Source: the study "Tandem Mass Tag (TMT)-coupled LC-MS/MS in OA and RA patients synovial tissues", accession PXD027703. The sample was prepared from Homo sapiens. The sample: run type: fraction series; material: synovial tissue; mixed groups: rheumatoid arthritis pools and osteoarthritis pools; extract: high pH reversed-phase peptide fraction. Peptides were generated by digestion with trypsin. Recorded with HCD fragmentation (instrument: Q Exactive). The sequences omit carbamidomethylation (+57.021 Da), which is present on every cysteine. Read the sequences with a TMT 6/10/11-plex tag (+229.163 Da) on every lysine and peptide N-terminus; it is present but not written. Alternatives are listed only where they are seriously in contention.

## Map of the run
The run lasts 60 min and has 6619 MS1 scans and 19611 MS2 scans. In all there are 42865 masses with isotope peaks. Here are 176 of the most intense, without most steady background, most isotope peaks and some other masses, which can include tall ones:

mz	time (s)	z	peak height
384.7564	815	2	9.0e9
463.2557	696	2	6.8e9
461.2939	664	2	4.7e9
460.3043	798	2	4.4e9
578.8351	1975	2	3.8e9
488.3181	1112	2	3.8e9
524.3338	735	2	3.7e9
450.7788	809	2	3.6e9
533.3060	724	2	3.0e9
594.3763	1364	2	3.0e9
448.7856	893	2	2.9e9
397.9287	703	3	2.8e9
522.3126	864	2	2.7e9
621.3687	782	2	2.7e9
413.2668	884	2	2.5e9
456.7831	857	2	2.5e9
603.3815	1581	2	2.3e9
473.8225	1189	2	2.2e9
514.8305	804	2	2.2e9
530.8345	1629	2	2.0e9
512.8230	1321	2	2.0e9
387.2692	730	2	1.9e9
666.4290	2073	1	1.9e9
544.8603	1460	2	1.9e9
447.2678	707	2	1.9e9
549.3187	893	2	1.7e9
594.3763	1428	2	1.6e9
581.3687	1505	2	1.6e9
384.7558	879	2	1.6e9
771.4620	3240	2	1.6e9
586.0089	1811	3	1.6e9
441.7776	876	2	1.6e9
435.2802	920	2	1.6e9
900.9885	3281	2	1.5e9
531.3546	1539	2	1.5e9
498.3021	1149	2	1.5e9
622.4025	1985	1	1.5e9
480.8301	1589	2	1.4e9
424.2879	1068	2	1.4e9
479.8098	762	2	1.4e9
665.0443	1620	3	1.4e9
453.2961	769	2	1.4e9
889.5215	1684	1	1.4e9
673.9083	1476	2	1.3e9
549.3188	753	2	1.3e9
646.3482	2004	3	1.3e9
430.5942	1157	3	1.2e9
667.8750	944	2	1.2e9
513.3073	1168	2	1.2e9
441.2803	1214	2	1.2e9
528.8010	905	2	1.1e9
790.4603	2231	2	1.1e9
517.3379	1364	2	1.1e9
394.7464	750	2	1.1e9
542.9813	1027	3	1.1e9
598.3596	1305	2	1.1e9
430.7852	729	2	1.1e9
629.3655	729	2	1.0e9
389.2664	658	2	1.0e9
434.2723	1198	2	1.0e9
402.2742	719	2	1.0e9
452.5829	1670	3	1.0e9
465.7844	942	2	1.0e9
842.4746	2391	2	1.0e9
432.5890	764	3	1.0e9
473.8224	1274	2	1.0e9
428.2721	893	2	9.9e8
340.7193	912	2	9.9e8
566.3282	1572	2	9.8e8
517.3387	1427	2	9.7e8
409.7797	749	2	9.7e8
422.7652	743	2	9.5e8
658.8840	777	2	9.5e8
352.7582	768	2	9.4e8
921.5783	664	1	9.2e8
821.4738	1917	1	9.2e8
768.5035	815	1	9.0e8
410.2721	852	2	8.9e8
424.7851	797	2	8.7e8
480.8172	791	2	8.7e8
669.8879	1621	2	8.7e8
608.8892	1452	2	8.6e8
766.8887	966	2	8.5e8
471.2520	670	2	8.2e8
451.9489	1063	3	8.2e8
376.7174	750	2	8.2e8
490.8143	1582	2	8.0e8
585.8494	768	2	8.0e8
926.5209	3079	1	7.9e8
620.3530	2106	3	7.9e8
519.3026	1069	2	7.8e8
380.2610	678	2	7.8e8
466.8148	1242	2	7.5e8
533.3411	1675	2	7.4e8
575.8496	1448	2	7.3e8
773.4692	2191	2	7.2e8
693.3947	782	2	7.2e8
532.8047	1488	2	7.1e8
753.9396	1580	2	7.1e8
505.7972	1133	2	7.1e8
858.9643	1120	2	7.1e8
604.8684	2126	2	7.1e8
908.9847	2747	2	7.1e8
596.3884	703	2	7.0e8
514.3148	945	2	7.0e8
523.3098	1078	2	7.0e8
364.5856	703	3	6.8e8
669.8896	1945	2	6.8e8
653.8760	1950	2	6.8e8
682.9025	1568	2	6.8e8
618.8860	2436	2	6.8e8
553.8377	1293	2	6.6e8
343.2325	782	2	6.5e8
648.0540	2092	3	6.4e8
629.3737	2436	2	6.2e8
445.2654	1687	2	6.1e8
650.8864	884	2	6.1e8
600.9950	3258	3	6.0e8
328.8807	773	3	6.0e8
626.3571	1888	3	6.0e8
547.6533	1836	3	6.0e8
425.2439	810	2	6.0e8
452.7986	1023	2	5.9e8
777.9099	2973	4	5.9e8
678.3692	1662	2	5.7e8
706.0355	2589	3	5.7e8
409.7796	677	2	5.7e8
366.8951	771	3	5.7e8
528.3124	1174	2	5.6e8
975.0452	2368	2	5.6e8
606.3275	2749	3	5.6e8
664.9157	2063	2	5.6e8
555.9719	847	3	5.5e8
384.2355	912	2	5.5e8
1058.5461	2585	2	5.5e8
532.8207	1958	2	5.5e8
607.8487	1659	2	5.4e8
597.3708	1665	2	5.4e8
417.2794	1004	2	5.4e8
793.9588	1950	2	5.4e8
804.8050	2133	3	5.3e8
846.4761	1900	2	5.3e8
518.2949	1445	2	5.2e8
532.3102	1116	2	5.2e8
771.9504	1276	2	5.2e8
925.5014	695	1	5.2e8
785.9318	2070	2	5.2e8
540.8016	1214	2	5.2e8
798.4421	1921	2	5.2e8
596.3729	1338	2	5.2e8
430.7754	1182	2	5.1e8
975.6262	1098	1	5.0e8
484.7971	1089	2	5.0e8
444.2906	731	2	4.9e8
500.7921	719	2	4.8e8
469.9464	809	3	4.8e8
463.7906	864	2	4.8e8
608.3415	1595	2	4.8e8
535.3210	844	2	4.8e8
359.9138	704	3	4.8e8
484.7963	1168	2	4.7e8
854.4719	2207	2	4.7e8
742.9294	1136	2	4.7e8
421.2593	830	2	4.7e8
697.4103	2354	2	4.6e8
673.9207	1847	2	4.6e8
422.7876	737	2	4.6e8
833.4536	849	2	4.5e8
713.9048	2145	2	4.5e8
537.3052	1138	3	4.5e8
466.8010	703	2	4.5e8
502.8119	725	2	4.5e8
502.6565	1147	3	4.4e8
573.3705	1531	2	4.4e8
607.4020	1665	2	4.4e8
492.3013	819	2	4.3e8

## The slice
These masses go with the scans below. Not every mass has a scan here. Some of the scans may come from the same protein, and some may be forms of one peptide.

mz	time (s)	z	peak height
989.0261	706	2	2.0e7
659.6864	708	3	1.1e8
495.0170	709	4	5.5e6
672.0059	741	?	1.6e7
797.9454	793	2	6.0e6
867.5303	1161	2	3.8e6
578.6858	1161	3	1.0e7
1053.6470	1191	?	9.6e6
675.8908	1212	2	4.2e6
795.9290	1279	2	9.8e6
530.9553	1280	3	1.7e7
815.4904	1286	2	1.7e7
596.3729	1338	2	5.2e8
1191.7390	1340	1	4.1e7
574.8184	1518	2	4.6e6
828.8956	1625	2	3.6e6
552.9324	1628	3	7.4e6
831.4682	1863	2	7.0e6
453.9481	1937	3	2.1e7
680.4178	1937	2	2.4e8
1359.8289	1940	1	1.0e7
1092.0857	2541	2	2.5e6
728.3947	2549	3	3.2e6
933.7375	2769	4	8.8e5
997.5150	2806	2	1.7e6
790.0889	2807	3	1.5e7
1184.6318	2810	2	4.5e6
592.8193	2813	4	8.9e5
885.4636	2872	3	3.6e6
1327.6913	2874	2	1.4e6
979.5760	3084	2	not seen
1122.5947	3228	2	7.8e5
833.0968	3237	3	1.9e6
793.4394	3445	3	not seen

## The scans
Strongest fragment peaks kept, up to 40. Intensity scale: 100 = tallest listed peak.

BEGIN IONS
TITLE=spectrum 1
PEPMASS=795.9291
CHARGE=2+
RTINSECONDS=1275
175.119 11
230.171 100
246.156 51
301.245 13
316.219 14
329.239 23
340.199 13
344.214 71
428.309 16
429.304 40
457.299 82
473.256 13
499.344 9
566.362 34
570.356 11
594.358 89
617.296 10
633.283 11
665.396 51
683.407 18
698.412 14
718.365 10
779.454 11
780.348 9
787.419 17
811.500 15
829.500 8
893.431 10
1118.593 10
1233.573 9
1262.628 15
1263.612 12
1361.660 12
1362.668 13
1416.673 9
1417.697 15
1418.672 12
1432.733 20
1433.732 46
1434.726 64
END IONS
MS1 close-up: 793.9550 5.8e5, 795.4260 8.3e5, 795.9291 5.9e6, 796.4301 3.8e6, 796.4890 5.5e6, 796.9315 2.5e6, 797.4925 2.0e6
Candidate peptides: {"VVATTQMQAADAR": "very high"}
Labelled peaks: 230.17: intact tag | 246.16: y2 | 329.24: b1 | 787.42: prec-NH3++ | 428.31: b2 | 1262.63: y12 | 301.25: a1 | 175.12: y1 | 499.34: b3 | 829.50: b6

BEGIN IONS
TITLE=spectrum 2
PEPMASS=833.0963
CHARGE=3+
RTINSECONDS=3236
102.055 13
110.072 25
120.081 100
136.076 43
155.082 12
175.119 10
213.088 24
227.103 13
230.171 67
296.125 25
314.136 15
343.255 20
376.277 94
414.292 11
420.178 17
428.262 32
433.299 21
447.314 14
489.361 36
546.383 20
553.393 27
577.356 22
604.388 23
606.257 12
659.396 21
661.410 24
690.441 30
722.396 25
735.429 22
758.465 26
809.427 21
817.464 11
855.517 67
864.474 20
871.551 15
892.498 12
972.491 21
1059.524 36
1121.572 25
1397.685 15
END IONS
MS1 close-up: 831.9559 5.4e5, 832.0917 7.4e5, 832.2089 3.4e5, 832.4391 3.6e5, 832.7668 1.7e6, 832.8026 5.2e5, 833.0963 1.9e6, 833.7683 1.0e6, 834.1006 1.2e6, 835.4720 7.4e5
Candidate peptides: {"LTYDSYSPDTFLEMDLK with an M+1 precursor": "very high"}
Labelled peaks: 120.08: immonium F | 376.28: y1 | 230.17: intact tag | 136.08: immonium Y | 1059.52: b7 | 489.36: y2 | 722.40: b4 | 296.13: PDT-H2O internal | 213.09: PD internal | 604.39: y3 | 735.43: y4 | 972.49: b6 | 809.43: b5 | 864.47: y5 | 343.26: b1 | 314.14: PDT internal | 102.06: immonium E

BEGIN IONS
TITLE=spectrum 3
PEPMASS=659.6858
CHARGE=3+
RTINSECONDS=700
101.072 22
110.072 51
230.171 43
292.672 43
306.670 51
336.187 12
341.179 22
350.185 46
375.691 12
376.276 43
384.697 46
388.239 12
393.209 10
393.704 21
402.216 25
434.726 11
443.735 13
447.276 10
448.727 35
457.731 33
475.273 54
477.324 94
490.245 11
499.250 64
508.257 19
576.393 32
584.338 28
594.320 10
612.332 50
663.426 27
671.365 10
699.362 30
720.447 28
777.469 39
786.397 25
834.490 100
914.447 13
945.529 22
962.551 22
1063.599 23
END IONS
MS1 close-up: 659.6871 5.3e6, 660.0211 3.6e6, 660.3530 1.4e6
Candidate peptides: {"ASSHSSQTQGGGSVTK": "very high"}
Labelled peaks: 834.49: y7 | 477.32: y2 | 499.25: b8-H2O++ | 475.27: b3 | 306.67: b4++ | 110.07: immonium H | 612.33: b4 | 350.19: b5++ | 384.70: b6-H2O++ | 376.28: y1 | 230.17: intact tag | 777.47: y6 | 448.73: b7-H2O++ | 457.73: b7++ | 576.39: y3 | 699.36: b5 | 584.34: a4 | 720.45: y5 | 663.43: y4 | 786.40: b6 | 1063.60: y9 | 962.55: y8 | 945.53: y8-NH3 | 101.07: immonium Q | 341.18: b5-H2O++ | 393.70: b6++ | 508.26: b8++ | 914.45: b7 | 388.24: b2 | 594.32: b4-H2O | 447.28: a3 | 671.37: a5

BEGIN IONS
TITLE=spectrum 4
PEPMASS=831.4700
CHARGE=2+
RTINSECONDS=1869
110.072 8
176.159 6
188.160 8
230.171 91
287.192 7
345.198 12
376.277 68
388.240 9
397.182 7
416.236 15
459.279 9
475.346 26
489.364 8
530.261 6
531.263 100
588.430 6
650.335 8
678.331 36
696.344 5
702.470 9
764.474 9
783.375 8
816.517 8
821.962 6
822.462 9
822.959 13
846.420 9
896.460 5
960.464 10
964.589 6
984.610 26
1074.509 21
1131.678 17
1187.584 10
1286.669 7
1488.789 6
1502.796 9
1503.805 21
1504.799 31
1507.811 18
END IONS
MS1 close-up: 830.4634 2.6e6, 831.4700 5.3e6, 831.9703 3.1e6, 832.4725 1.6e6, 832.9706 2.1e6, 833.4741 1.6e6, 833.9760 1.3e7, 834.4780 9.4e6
Candidate peptides: {"GEDFPANNIVK": "very high"}
Labelled peaks: 531.26: b3 | 230.17: intact tag | 376.28: y1 | 678.33: b4 | 475.35: y2 | 984.61: y7 | 1074.51: b8 | 1131.68: y8 | 416.24: b2 | 822.96: prec-NH3++ | 960.46: b7 | 1187.58: b9 | 846.42: b6 | 702.47: y4 | 388.24: a2 | 822.46: prec-H2O++ | 816.52: y5 | 650.34: a4 | 287.19: b1 | 1286.67: b10 | 397.18: PANN internal | 588.43: y3

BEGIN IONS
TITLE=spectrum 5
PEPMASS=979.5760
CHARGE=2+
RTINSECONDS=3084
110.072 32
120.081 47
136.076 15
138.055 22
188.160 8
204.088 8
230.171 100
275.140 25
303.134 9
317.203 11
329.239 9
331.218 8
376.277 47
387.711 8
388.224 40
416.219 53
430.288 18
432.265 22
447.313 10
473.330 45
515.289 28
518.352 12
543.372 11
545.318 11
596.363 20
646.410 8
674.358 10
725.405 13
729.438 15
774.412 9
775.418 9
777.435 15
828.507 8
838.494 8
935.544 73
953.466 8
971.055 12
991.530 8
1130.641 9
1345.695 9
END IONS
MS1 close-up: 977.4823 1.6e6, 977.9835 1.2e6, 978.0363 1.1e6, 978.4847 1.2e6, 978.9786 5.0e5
Candidate peptides: {"SLLGEVEQNLQAAK": "very high"}
Labelled peaks: 230.17: intact tag | 376.28: y1 | 430.29: b2 | 729.44: b5 | 518.35: y3 | 971.06: prec-NH3++ | 543.37: b3 | 317.20: b1 | 447.31: y2 | 1130.64: y8 | 828.51: b6 | 646.41: y4

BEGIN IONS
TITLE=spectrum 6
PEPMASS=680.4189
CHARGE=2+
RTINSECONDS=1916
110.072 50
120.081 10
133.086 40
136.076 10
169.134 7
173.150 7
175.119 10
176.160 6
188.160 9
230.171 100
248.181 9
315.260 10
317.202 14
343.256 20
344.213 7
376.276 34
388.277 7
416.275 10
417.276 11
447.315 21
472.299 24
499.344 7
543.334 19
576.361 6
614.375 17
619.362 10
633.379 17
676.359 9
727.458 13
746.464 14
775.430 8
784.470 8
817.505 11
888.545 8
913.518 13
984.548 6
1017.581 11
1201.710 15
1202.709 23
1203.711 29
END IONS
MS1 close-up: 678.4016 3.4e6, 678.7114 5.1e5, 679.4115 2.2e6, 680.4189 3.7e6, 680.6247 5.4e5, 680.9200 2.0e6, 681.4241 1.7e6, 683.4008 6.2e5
Candidate peptides: {"LEAALGEAK": "very high"}
Labelled peaks: 230.17: intact tag | 376.28: y1 | 472.30: b2 | 447.32: y2 | 343.26: b1 | 543.33: b3 | 614.38: b4 | 633.38: y4 | 746.46: y5 | 913.52: b7 | 727.46: b5 | 817.51: y6 | 1017.58: y8 | 315.26: a1 | 888.55: y7 | 784.47: b6 | 984.55: b8 | 576.36: y3

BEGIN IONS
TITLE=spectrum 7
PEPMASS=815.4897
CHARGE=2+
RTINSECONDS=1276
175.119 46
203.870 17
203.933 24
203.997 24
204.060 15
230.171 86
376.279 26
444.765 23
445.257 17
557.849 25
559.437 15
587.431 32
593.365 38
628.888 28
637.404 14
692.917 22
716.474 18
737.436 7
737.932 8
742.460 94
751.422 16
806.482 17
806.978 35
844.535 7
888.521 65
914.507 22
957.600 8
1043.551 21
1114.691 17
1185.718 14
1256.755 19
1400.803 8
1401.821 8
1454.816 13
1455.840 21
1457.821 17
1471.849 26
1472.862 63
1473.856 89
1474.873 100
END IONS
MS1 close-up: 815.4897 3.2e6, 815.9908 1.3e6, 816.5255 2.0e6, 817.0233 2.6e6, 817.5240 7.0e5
Candidate peptides: {"KEGDLIAAQAR": "very high"}
Labelled peaks: 742.46: y7 | 230.17: intact tag | 888.52: b4 | 175.12: y1 | 593.37: b7++ | 806.98: prec-NH3++ | 587.43: b1 | 628.89: b8++ | 557.85: b6++ | 914.51: y9 | 692.92: b9++ | 1043.55: y10 | 1256.76: b8 | 716.47: b2 | 445.26: y4 | 1114.69: b6 | 806.48: prec-H2O++ | 559.44: a1 | 1185.72: b7

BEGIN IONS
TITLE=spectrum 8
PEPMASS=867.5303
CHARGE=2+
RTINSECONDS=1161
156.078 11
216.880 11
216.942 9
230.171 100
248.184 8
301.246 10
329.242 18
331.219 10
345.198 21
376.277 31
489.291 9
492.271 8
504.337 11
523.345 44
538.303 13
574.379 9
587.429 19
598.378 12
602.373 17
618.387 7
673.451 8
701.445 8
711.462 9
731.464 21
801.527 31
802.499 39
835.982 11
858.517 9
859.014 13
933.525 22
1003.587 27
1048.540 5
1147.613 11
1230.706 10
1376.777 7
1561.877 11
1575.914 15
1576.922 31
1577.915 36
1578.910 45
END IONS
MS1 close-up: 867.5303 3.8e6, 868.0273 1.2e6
Candidate peptides: {"KVDSDLNQK": "high"}
Labelled peaks: 230.17: intact tag | 376.28: y1 | 801.53: b3 | 1003.59: b5 | 933.53: y6 | 731.46: y4 | 587.43: b1 | 859.01: prec-NH3++ | 1147.61: y8 | 504.34: y2 | 1230.71: b7 | 858.52: prec-H2O++

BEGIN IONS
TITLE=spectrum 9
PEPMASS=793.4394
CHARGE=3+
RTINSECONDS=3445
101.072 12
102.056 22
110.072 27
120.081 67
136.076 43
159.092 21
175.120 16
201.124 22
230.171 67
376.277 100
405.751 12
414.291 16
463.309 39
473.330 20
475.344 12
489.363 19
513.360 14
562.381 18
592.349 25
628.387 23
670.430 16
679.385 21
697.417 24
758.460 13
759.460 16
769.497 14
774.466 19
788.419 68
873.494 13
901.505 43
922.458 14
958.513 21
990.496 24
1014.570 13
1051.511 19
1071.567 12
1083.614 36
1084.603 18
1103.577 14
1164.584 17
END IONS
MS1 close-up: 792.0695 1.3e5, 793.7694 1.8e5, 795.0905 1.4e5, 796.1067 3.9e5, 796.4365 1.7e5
Candidate peptides: {"AIVDCIISIIEENSESK": "very high"}
Labelled peaks: 376.28: y1 | 788.42: b5 | 230.17: intact tag | 901.51: b6 | 463.31: y2 | 1083.61: b8-H2O | 592.35: y3 | 628.39: b4 | 201.12: IS internal | 102.06: immonium E | 679.39: y4 | 1051.51: y7 | 1164.58: y8 | 414.29: b2 | 922.46: y6 | 513.36: b3

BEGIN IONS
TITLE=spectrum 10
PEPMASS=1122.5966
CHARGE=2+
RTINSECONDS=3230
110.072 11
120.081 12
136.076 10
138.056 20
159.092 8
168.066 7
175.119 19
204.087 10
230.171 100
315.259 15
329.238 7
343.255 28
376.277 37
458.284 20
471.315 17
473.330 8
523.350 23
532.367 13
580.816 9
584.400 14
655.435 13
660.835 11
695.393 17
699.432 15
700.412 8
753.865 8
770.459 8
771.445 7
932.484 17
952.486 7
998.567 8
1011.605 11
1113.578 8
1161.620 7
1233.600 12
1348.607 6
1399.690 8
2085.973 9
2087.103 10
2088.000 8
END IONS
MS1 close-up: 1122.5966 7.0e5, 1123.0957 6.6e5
Candidate peptides: {"LQLALQDWDQTVETAQR": "very high"}
Labelled peaks: 230.17: intact tag | 343.26: b1 | 175.12: y1 | 471.32: b2 | 932.48: y8 | 315.26: a1 | 584.40: b3 | 655.44: b4 | 1233.60: y10 | 1011.61: b7 | 159.09: immonium W | 1348.61: y11

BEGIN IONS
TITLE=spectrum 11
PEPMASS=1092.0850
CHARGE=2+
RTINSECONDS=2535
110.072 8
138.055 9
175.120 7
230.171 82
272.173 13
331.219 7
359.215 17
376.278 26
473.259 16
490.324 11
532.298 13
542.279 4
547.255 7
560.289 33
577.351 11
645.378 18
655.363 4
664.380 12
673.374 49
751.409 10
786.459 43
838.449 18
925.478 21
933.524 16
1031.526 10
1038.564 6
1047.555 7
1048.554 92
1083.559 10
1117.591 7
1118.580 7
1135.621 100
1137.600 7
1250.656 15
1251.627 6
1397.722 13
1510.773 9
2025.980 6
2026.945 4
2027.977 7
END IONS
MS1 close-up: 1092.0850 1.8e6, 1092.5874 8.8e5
Candidate peptides: {"ENSLLFDPLSSSSSNK": "very high"}
Labelled peaks: 1135.62: y9 | 1048.55: b7 | 230.17: intact tag | 673.37: b4 | 786.46: b5 | 560.29: b3 | 376.28: y1 | 925.48: y7 | 838.45: y6 | 645.38: a4 | 359.22: b1 | 933.52: b6 | 473.26: b2 | 1250.66: y10 | 532.30: a3 | 1397.72: y11 | 664.38: y4 | 490.32: y2 | 577.35: y3 | 751.41: y5 | 1083.56: prec-NH3++ | 1031.53: b7-NH3 | 1510.77: y12 | 1117.59: y9-H2O | 331.22: a1 | 1118.58: y9-NH3 | 1038.56: y8 | 542.28: b3-H2O | 655.36: b4-H2O

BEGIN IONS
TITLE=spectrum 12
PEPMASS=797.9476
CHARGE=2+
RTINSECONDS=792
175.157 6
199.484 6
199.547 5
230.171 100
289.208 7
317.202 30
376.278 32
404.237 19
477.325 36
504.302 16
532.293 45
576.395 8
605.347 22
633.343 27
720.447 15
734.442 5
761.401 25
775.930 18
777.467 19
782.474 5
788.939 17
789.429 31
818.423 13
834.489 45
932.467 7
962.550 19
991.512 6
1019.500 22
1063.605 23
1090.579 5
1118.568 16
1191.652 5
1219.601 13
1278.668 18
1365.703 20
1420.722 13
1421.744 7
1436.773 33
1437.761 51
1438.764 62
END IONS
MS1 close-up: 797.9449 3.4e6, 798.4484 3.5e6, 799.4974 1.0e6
Compared with scan 3, the neutral mass is about 382.15 Da lighter. Recurring here: scan 3's y1, y2, y3, y5, y6, y7, y8 and y9. Moved by the same mass: scan 3's b5 to 317.20 (b1 here), b6 to 404.24 (b2 here), b7 to 532.29 (b3 here).
Candidate peptides: {"SSQTQGGGSVTK": "very high"}
Labelled peaks: 230.17: intact tag | 532.29: b3 | 834.49: y7 | 477.33: y2 | 376.28: y1 | 789.43: prec-NH3++ | 317.20: b1 | 633.34: b4 | 761.40: b5 | 1063.61: y9 | 605.35: a4 | 1019.50: b9 | 404.24: b2 | 962.55: y8 | 777.47: y6 | 788.94: prec-H2O++ | 1118.57: b10 | 504.30: a3 | 720.45: y5 | 818.42: b6 | 1219.60: b11 | 576.40: y3 | 932.47: b8 | 289.21: a1 | 1191.65: y10 | 1090.58: a10

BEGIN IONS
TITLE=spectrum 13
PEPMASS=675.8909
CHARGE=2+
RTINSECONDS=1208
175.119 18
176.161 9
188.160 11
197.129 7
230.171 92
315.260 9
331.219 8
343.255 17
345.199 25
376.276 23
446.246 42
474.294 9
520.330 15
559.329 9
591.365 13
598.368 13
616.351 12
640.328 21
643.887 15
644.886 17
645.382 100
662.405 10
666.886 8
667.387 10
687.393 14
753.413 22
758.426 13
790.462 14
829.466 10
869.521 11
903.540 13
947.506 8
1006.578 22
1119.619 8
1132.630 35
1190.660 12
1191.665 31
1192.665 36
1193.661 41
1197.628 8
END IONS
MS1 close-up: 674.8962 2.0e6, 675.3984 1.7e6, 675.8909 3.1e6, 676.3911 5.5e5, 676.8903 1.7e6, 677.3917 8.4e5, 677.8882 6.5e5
Candidate peptides: {"DHSAIPVINR": "very high"}
Labelled peaks: 230.17: intact tag | 345.20: b1 | 753.41: b5 | 1006.58: y9 | 640.33: b4 | 175.12: y1 | 598.37: y5 | 869.52: y8 | 667.39: prec-H2O++ isotope | 666.89: prec-H2O++

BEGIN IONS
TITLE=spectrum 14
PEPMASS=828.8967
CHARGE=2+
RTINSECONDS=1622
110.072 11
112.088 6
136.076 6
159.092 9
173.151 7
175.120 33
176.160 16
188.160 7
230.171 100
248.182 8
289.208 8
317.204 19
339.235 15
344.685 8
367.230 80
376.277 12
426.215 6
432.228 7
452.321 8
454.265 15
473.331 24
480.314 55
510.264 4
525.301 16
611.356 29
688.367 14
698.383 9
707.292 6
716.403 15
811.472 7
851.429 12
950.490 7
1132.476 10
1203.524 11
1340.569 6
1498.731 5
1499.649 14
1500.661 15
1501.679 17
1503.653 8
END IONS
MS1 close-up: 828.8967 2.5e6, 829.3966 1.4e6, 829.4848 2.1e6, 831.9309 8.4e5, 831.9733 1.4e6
Candidate peptides: {"SHAYYVCAWDR": "very high"}
Labelled peaks: 230.17: intact tag | 175.12: y1 | 317.20: b1 | 525.30: b3 | 454.27: b2 | 688.37: b4 | 851.43: b5 | 110.07: immonium H | 1203.52: y9 | 1132.48: y8 | 159.09: immonium W | 289.21: a1 | 950.49: b6 | 426.22: b5++ | 1340.57: y10 | 136.08: immonium Y | 707.29: y5 | 112.09: immonium R-NH3

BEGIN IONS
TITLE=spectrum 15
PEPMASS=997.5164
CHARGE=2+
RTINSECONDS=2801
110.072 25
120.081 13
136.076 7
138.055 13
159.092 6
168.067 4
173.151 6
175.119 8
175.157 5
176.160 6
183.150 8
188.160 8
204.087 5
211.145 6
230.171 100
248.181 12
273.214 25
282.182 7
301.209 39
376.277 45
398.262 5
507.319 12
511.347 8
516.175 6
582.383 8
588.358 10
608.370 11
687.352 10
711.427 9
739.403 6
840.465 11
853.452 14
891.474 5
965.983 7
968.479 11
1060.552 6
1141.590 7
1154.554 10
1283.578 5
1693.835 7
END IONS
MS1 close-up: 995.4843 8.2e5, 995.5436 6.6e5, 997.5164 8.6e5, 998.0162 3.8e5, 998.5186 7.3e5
Candidate peptides: {"APLAEEWDNMTMK": "very high"}
Labelled peaks: 230.17: intact tag | 376.28: y1 | 301.21: b1 | 273.21: a1 | 853.45: y5 | 507.32: y2 | 840.47: b6 | 608.37: y3 | 968.48: y6 | 1154.55: y7 | 711.43: b5 | 582.38: b4 | 511.35: b3 | 183.15: PL-CO internal | 1693.84: y12 | 282.18: PLA internal | 159.09: immonium W | 211.15: PL internal | 739.40: y4 | 398.26: b2

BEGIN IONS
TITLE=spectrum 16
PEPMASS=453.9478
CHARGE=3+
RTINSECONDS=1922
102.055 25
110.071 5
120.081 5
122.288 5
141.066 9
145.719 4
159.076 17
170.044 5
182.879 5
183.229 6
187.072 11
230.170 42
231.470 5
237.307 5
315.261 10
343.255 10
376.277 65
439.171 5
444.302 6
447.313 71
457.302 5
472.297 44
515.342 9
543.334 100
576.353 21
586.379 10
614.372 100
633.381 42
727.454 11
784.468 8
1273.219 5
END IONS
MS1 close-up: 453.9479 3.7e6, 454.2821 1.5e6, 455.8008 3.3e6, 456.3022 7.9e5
Same neutral mass as scan 6, at another charge and at about the same time. Shared peaks include that scan's b3, b4, b5, b6, y1, y2, y3 and y4.
Candidate peptides: {"LEAALGEAK": "very high"}
Labelled peaks: 543.33: b3 | 614.37: b4 | 447.31: y2 | 376.28: y1 | 472.30: b2 | 633.38: y4 | 230.17: intact tag | 102.06: immonium E | 576.35: y3 | 159.08: GE-CO internal | 187.07: GE internal | 727.45: b5 | 343.26: b1 | 586.38: a4 | 315.26: a1 | 515.34: a3 | 784.47: b6 | 444.30: a2

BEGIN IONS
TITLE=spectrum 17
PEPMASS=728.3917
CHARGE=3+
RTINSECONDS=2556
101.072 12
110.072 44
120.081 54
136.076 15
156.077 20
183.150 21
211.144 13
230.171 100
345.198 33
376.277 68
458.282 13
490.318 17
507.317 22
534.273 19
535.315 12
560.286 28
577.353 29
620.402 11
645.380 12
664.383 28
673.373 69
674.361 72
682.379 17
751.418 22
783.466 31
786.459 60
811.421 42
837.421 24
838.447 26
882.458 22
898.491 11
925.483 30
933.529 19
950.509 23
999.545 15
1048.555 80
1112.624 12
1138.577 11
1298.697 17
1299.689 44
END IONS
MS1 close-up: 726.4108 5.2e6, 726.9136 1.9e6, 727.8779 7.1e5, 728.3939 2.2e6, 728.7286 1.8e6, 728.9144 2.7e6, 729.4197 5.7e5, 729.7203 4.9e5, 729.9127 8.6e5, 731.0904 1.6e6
The same neutral mass as scan 11, at another charge and at about the same time. Recurring here: that scan's b7, y1, y2, y3, y4, y5, y6 and y7.
Candidate peptides: {"ENSLLFDPLSSSSSNK": "very high"}
Labelled peaks: 230.17: intact tag | 1048.56: b7 | 673.37: b4 | 376.28: y1 | 786.46: b5 | 120.08: immonium F | 925.48: y7 | 577.35: y3 | 664.38: y4 | 560.29: b3 | 838.45: y6 | 751.42: y5 | 183.15: PL-CO internal | 933.53: b6 | 490.32: y2 | 211.14: PL internal | 645.38: a4

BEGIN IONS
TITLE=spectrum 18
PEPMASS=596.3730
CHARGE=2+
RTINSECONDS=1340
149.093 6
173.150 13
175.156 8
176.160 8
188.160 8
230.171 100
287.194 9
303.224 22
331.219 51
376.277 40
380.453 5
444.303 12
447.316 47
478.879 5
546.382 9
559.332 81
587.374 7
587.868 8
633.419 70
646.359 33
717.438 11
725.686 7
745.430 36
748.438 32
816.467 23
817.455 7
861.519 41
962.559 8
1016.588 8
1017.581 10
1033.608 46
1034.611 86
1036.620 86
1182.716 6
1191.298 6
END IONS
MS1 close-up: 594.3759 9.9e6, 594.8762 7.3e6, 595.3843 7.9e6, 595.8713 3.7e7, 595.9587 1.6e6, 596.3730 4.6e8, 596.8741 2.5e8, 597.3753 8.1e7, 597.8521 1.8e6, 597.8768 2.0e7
Candidate peptides: {"TLDSVAK": "very high"}
Labelled peaks: 230.17: intact tag | 559.33: b3 | 633.42: y4 | 331.22: b1 | 447.32: y2 | 861.52: y6 | 376.28: y1 | 745.43: b5 | 646.36: b4 | 748.44: y5 | 816.47: b6 | 303.22: a1 | 444.30: b2 | 717.44: a5 | 546.38: y3 | 587.87: prec-NH3++ | 587.37: prec-H2O++

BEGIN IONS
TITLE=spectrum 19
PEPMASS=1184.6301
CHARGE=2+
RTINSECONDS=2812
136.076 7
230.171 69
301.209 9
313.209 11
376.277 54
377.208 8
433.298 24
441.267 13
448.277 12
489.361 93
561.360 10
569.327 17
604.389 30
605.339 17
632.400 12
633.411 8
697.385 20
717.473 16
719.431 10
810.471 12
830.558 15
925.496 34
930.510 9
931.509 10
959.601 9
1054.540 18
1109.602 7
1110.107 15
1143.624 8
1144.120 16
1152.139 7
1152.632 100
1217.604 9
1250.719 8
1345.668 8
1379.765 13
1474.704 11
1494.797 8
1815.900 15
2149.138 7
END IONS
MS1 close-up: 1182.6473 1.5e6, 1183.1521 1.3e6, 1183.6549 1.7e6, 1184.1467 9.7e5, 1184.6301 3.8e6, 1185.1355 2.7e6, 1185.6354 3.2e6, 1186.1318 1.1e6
Candidate peptides: {"M(ox)QQQLDEYQELLDIK": "very high"}
Labelled peaks: 1152.63: prec-CH4SO++ | 489.36: y2 | 230.17: intact tag | 376.28: y1 | 925.50: b6-CH4SO | 604.39: y3 | 697.39: b4-CH4SO | 1054.54: b7-CH4SO | 569.33: b3-CH4SO | 717.47: y4 | 830.56: y5 | 1815.90: b13-CH4SO | 441.27: b2-CH4SO | 1379.77: y9 | 810.47: b5-CH4SO | 1474.70: b10-CH4SO | 1217.60: b8-CH4SO | 959.60: y6 | 1494.80: y10 | 1250.72: y8 | 377.21: b1 | 1345.67: b9-CH4SO | 136.08: immonium Y

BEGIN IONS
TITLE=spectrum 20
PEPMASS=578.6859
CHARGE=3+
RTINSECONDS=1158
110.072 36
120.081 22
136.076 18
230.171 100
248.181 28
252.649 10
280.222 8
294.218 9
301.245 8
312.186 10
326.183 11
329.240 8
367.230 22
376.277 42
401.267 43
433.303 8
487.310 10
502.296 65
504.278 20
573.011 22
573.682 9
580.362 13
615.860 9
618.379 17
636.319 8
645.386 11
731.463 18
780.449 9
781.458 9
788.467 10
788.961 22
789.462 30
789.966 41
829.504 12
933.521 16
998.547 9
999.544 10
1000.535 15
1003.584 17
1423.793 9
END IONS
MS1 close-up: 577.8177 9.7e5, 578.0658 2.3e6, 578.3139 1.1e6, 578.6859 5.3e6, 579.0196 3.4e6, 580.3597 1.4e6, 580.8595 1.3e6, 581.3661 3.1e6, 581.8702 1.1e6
The same neutral mass as scan 8, in a different charge state and at about the same time. The peaks in common include that scan's b5, y1, y4 and y6.
Candidate peptides: {"KVDSDLNQK": "very high"}
Labelled peaks: 230.17: intact tag | 502.30: b5++ | 401.27: b3++ | 376.28: y1 | 573.01: prec-NH3+++ | 731.46: y4 | 1003.58: b5 | 618.38: y3 | 933.52: y6 | 487.31: y2-NH3 | 294.22: b1++ | 615.86: b7++

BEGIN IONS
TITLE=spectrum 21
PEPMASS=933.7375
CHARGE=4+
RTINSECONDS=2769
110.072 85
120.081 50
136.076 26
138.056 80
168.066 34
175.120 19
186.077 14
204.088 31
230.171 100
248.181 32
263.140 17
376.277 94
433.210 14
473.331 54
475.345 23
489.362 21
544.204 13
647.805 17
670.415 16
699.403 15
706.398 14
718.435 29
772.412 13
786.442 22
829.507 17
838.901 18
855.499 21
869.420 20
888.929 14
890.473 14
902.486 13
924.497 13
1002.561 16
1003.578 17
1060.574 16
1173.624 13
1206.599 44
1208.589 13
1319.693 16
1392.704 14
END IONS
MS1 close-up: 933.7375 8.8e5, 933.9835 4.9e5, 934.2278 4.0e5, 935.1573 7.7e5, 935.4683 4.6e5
Candidate peptides: {"LNNQSFGTDLPLVDHQVEEHNIFHNEVK": "high"}
Labelled peaks: 230.17: intact tag | 376.28: y1 | 110.07: immonium H | 120.08: immonium F | 1206.60: b9 | 718.44: y4 | 475.35: y2 | 786.44: b5 | 855.50: y5 | 1002.56: y6 | 1319.69: b10 | 699.40: b4

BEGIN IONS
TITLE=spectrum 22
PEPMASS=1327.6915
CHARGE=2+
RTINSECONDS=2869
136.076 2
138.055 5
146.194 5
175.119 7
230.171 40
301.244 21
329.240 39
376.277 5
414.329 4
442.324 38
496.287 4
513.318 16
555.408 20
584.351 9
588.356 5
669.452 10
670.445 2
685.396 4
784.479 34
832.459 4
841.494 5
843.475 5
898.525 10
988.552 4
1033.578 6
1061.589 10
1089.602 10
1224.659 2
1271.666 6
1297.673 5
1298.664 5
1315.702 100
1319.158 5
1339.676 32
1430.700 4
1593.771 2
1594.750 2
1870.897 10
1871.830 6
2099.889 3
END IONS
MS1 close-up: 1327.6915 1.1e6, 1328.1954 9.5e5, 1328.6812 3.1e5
Candidate peptides: {"VLLNDGGYYDPETGVFTAPLAGR": "very high"}
Labelled peaks: 1315.70: y13 | 230.17: intact tag | 329.24: b1 | 442.32: b2 | 784.48: b5 | 1339.68: b10 | 301.24: a1 | 555.41: b3 | 513.32: y5 | 669.45: b4 | 1089.60: y11 | 1061.59: b8 | 1870.90: y18 | 898.53: b7 | 584.35: y6 | 175.12: y1 | 1319.16: prec-NH3++ | 1298.66: y13-NH3 | 841.49: b6 | 1297.67: y13-H2O | 988.55: y10 | 1430.70: y14 | 496.29: y5-NH3 | 685.40: y7 | 414.33: a2 | 832.46: y8 | 1224.66: b9 | 1593.77: y15 | 136.08: immonium Y

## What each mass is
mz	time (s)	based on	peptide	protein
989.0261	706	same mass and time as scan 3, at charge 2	ASSHSSQTQGGGSVTK	LMNA
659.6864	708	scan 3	ASSHSSQTQGGGSVTK	LMNA
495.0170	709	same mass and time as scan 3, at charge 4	ASSHSSQTQGGGSVTK	LMNA
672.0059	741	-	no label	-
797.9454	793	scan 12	SSQTQGGGSVTK	LMNA
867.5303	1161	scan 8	KVDSDLNQK	PPL
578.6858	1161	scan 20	KVDSDLNQK	PPL
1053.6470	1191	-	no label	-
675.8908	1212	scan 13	DHSAIPVINR	ANPEP
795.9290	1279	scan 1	VVATTQMQAADAR	ANPEP
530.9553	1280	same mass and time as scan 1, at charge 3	VVATTQMQAADAR	ANPEP
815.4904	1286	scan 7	KEGDLIAAQAR	LMNA
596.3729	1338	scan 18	TLDSVAK	LMNA
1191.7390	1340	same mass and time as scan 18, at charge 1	TLDSVAK	LMNA
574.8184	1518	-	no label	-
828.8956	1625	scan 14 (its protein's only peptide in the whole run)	SHAYYVCAWDR	MYADM (rests on one peptide)
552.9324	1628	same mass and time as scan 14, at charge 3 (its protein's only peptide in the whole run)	SHAYYVCAWDR	MYADM (rests on one peptide)
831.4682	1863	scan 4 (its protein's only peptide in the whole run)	GEDFPANNIVK	SSR1 (rests on one peptide)
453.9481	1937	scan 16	LEAALGEAK	LMNA
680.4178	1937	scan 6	LEAALGEAK	LMNA
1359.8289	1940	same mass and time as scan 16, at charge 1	LEAALGEAK	LMNA
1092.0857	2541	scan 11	ENSLLFDPLSSSSSNK	ANPEP
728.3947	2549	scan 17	ENSLLFDPLSSSSSNK	ANPEP
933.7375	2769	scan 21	LNNQSFGTDLPLVDHQVEEHNIFHNEVK	PPL
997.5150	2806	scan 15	APLAEEWDNMTMK	MAOB
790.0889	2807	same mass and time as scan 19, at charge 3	M(ox)QQQLDEYQELLDIK	LMNA
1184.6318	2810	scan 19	M(ox)QQQLDEYQELLDIK	LMNA
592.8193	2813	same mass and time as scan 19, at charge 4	M(ox)QQQLDEYQELLDIK	LMNA
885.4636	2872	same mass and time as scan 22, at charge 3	VLLNDGGYYDPETGVFTAPLAGR	EMILIN1
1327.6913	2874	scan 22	VLLNDGGYYDPETGVFTAPLAGR	EMILIN1
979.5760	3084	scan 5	SLLGEVEQNLQAAK	PPL
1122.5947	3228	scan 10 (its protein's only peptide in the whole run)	LQLALQDWDQTVETAQR	TTC21B (rests on one peptide)
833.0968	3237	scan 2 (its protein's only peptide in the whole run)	LTYDSYSPDTFLEMDLK with an M+1 precursor	MAN2A1 (rests on one peptide)
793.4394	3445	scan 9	AIVDCIISIIEENSESK	COPG1

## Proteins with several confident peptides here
- Scans 1, 11, 13 and 17: 3 peptides of Aminopeptidase N (ANPEP, P15144). These scans cover residues 206-218, 364-379 and 649-658 of its 967 residues.
- Scans 3, 6, 7, 12, 16, 18 and 19: 6 peptides of Prelamin-A/C (LMNA, P02545). These scans cover residues 91-97, 123-133, 172-180, 352-366 and 402-417 of its 664 residues.
- Scans 5, 8, 20 and 21: 3 peptides of Periplakin (PPL, O60437). These scans cover residues 149-176, 338-346 and 667-680 of its 1756 residues.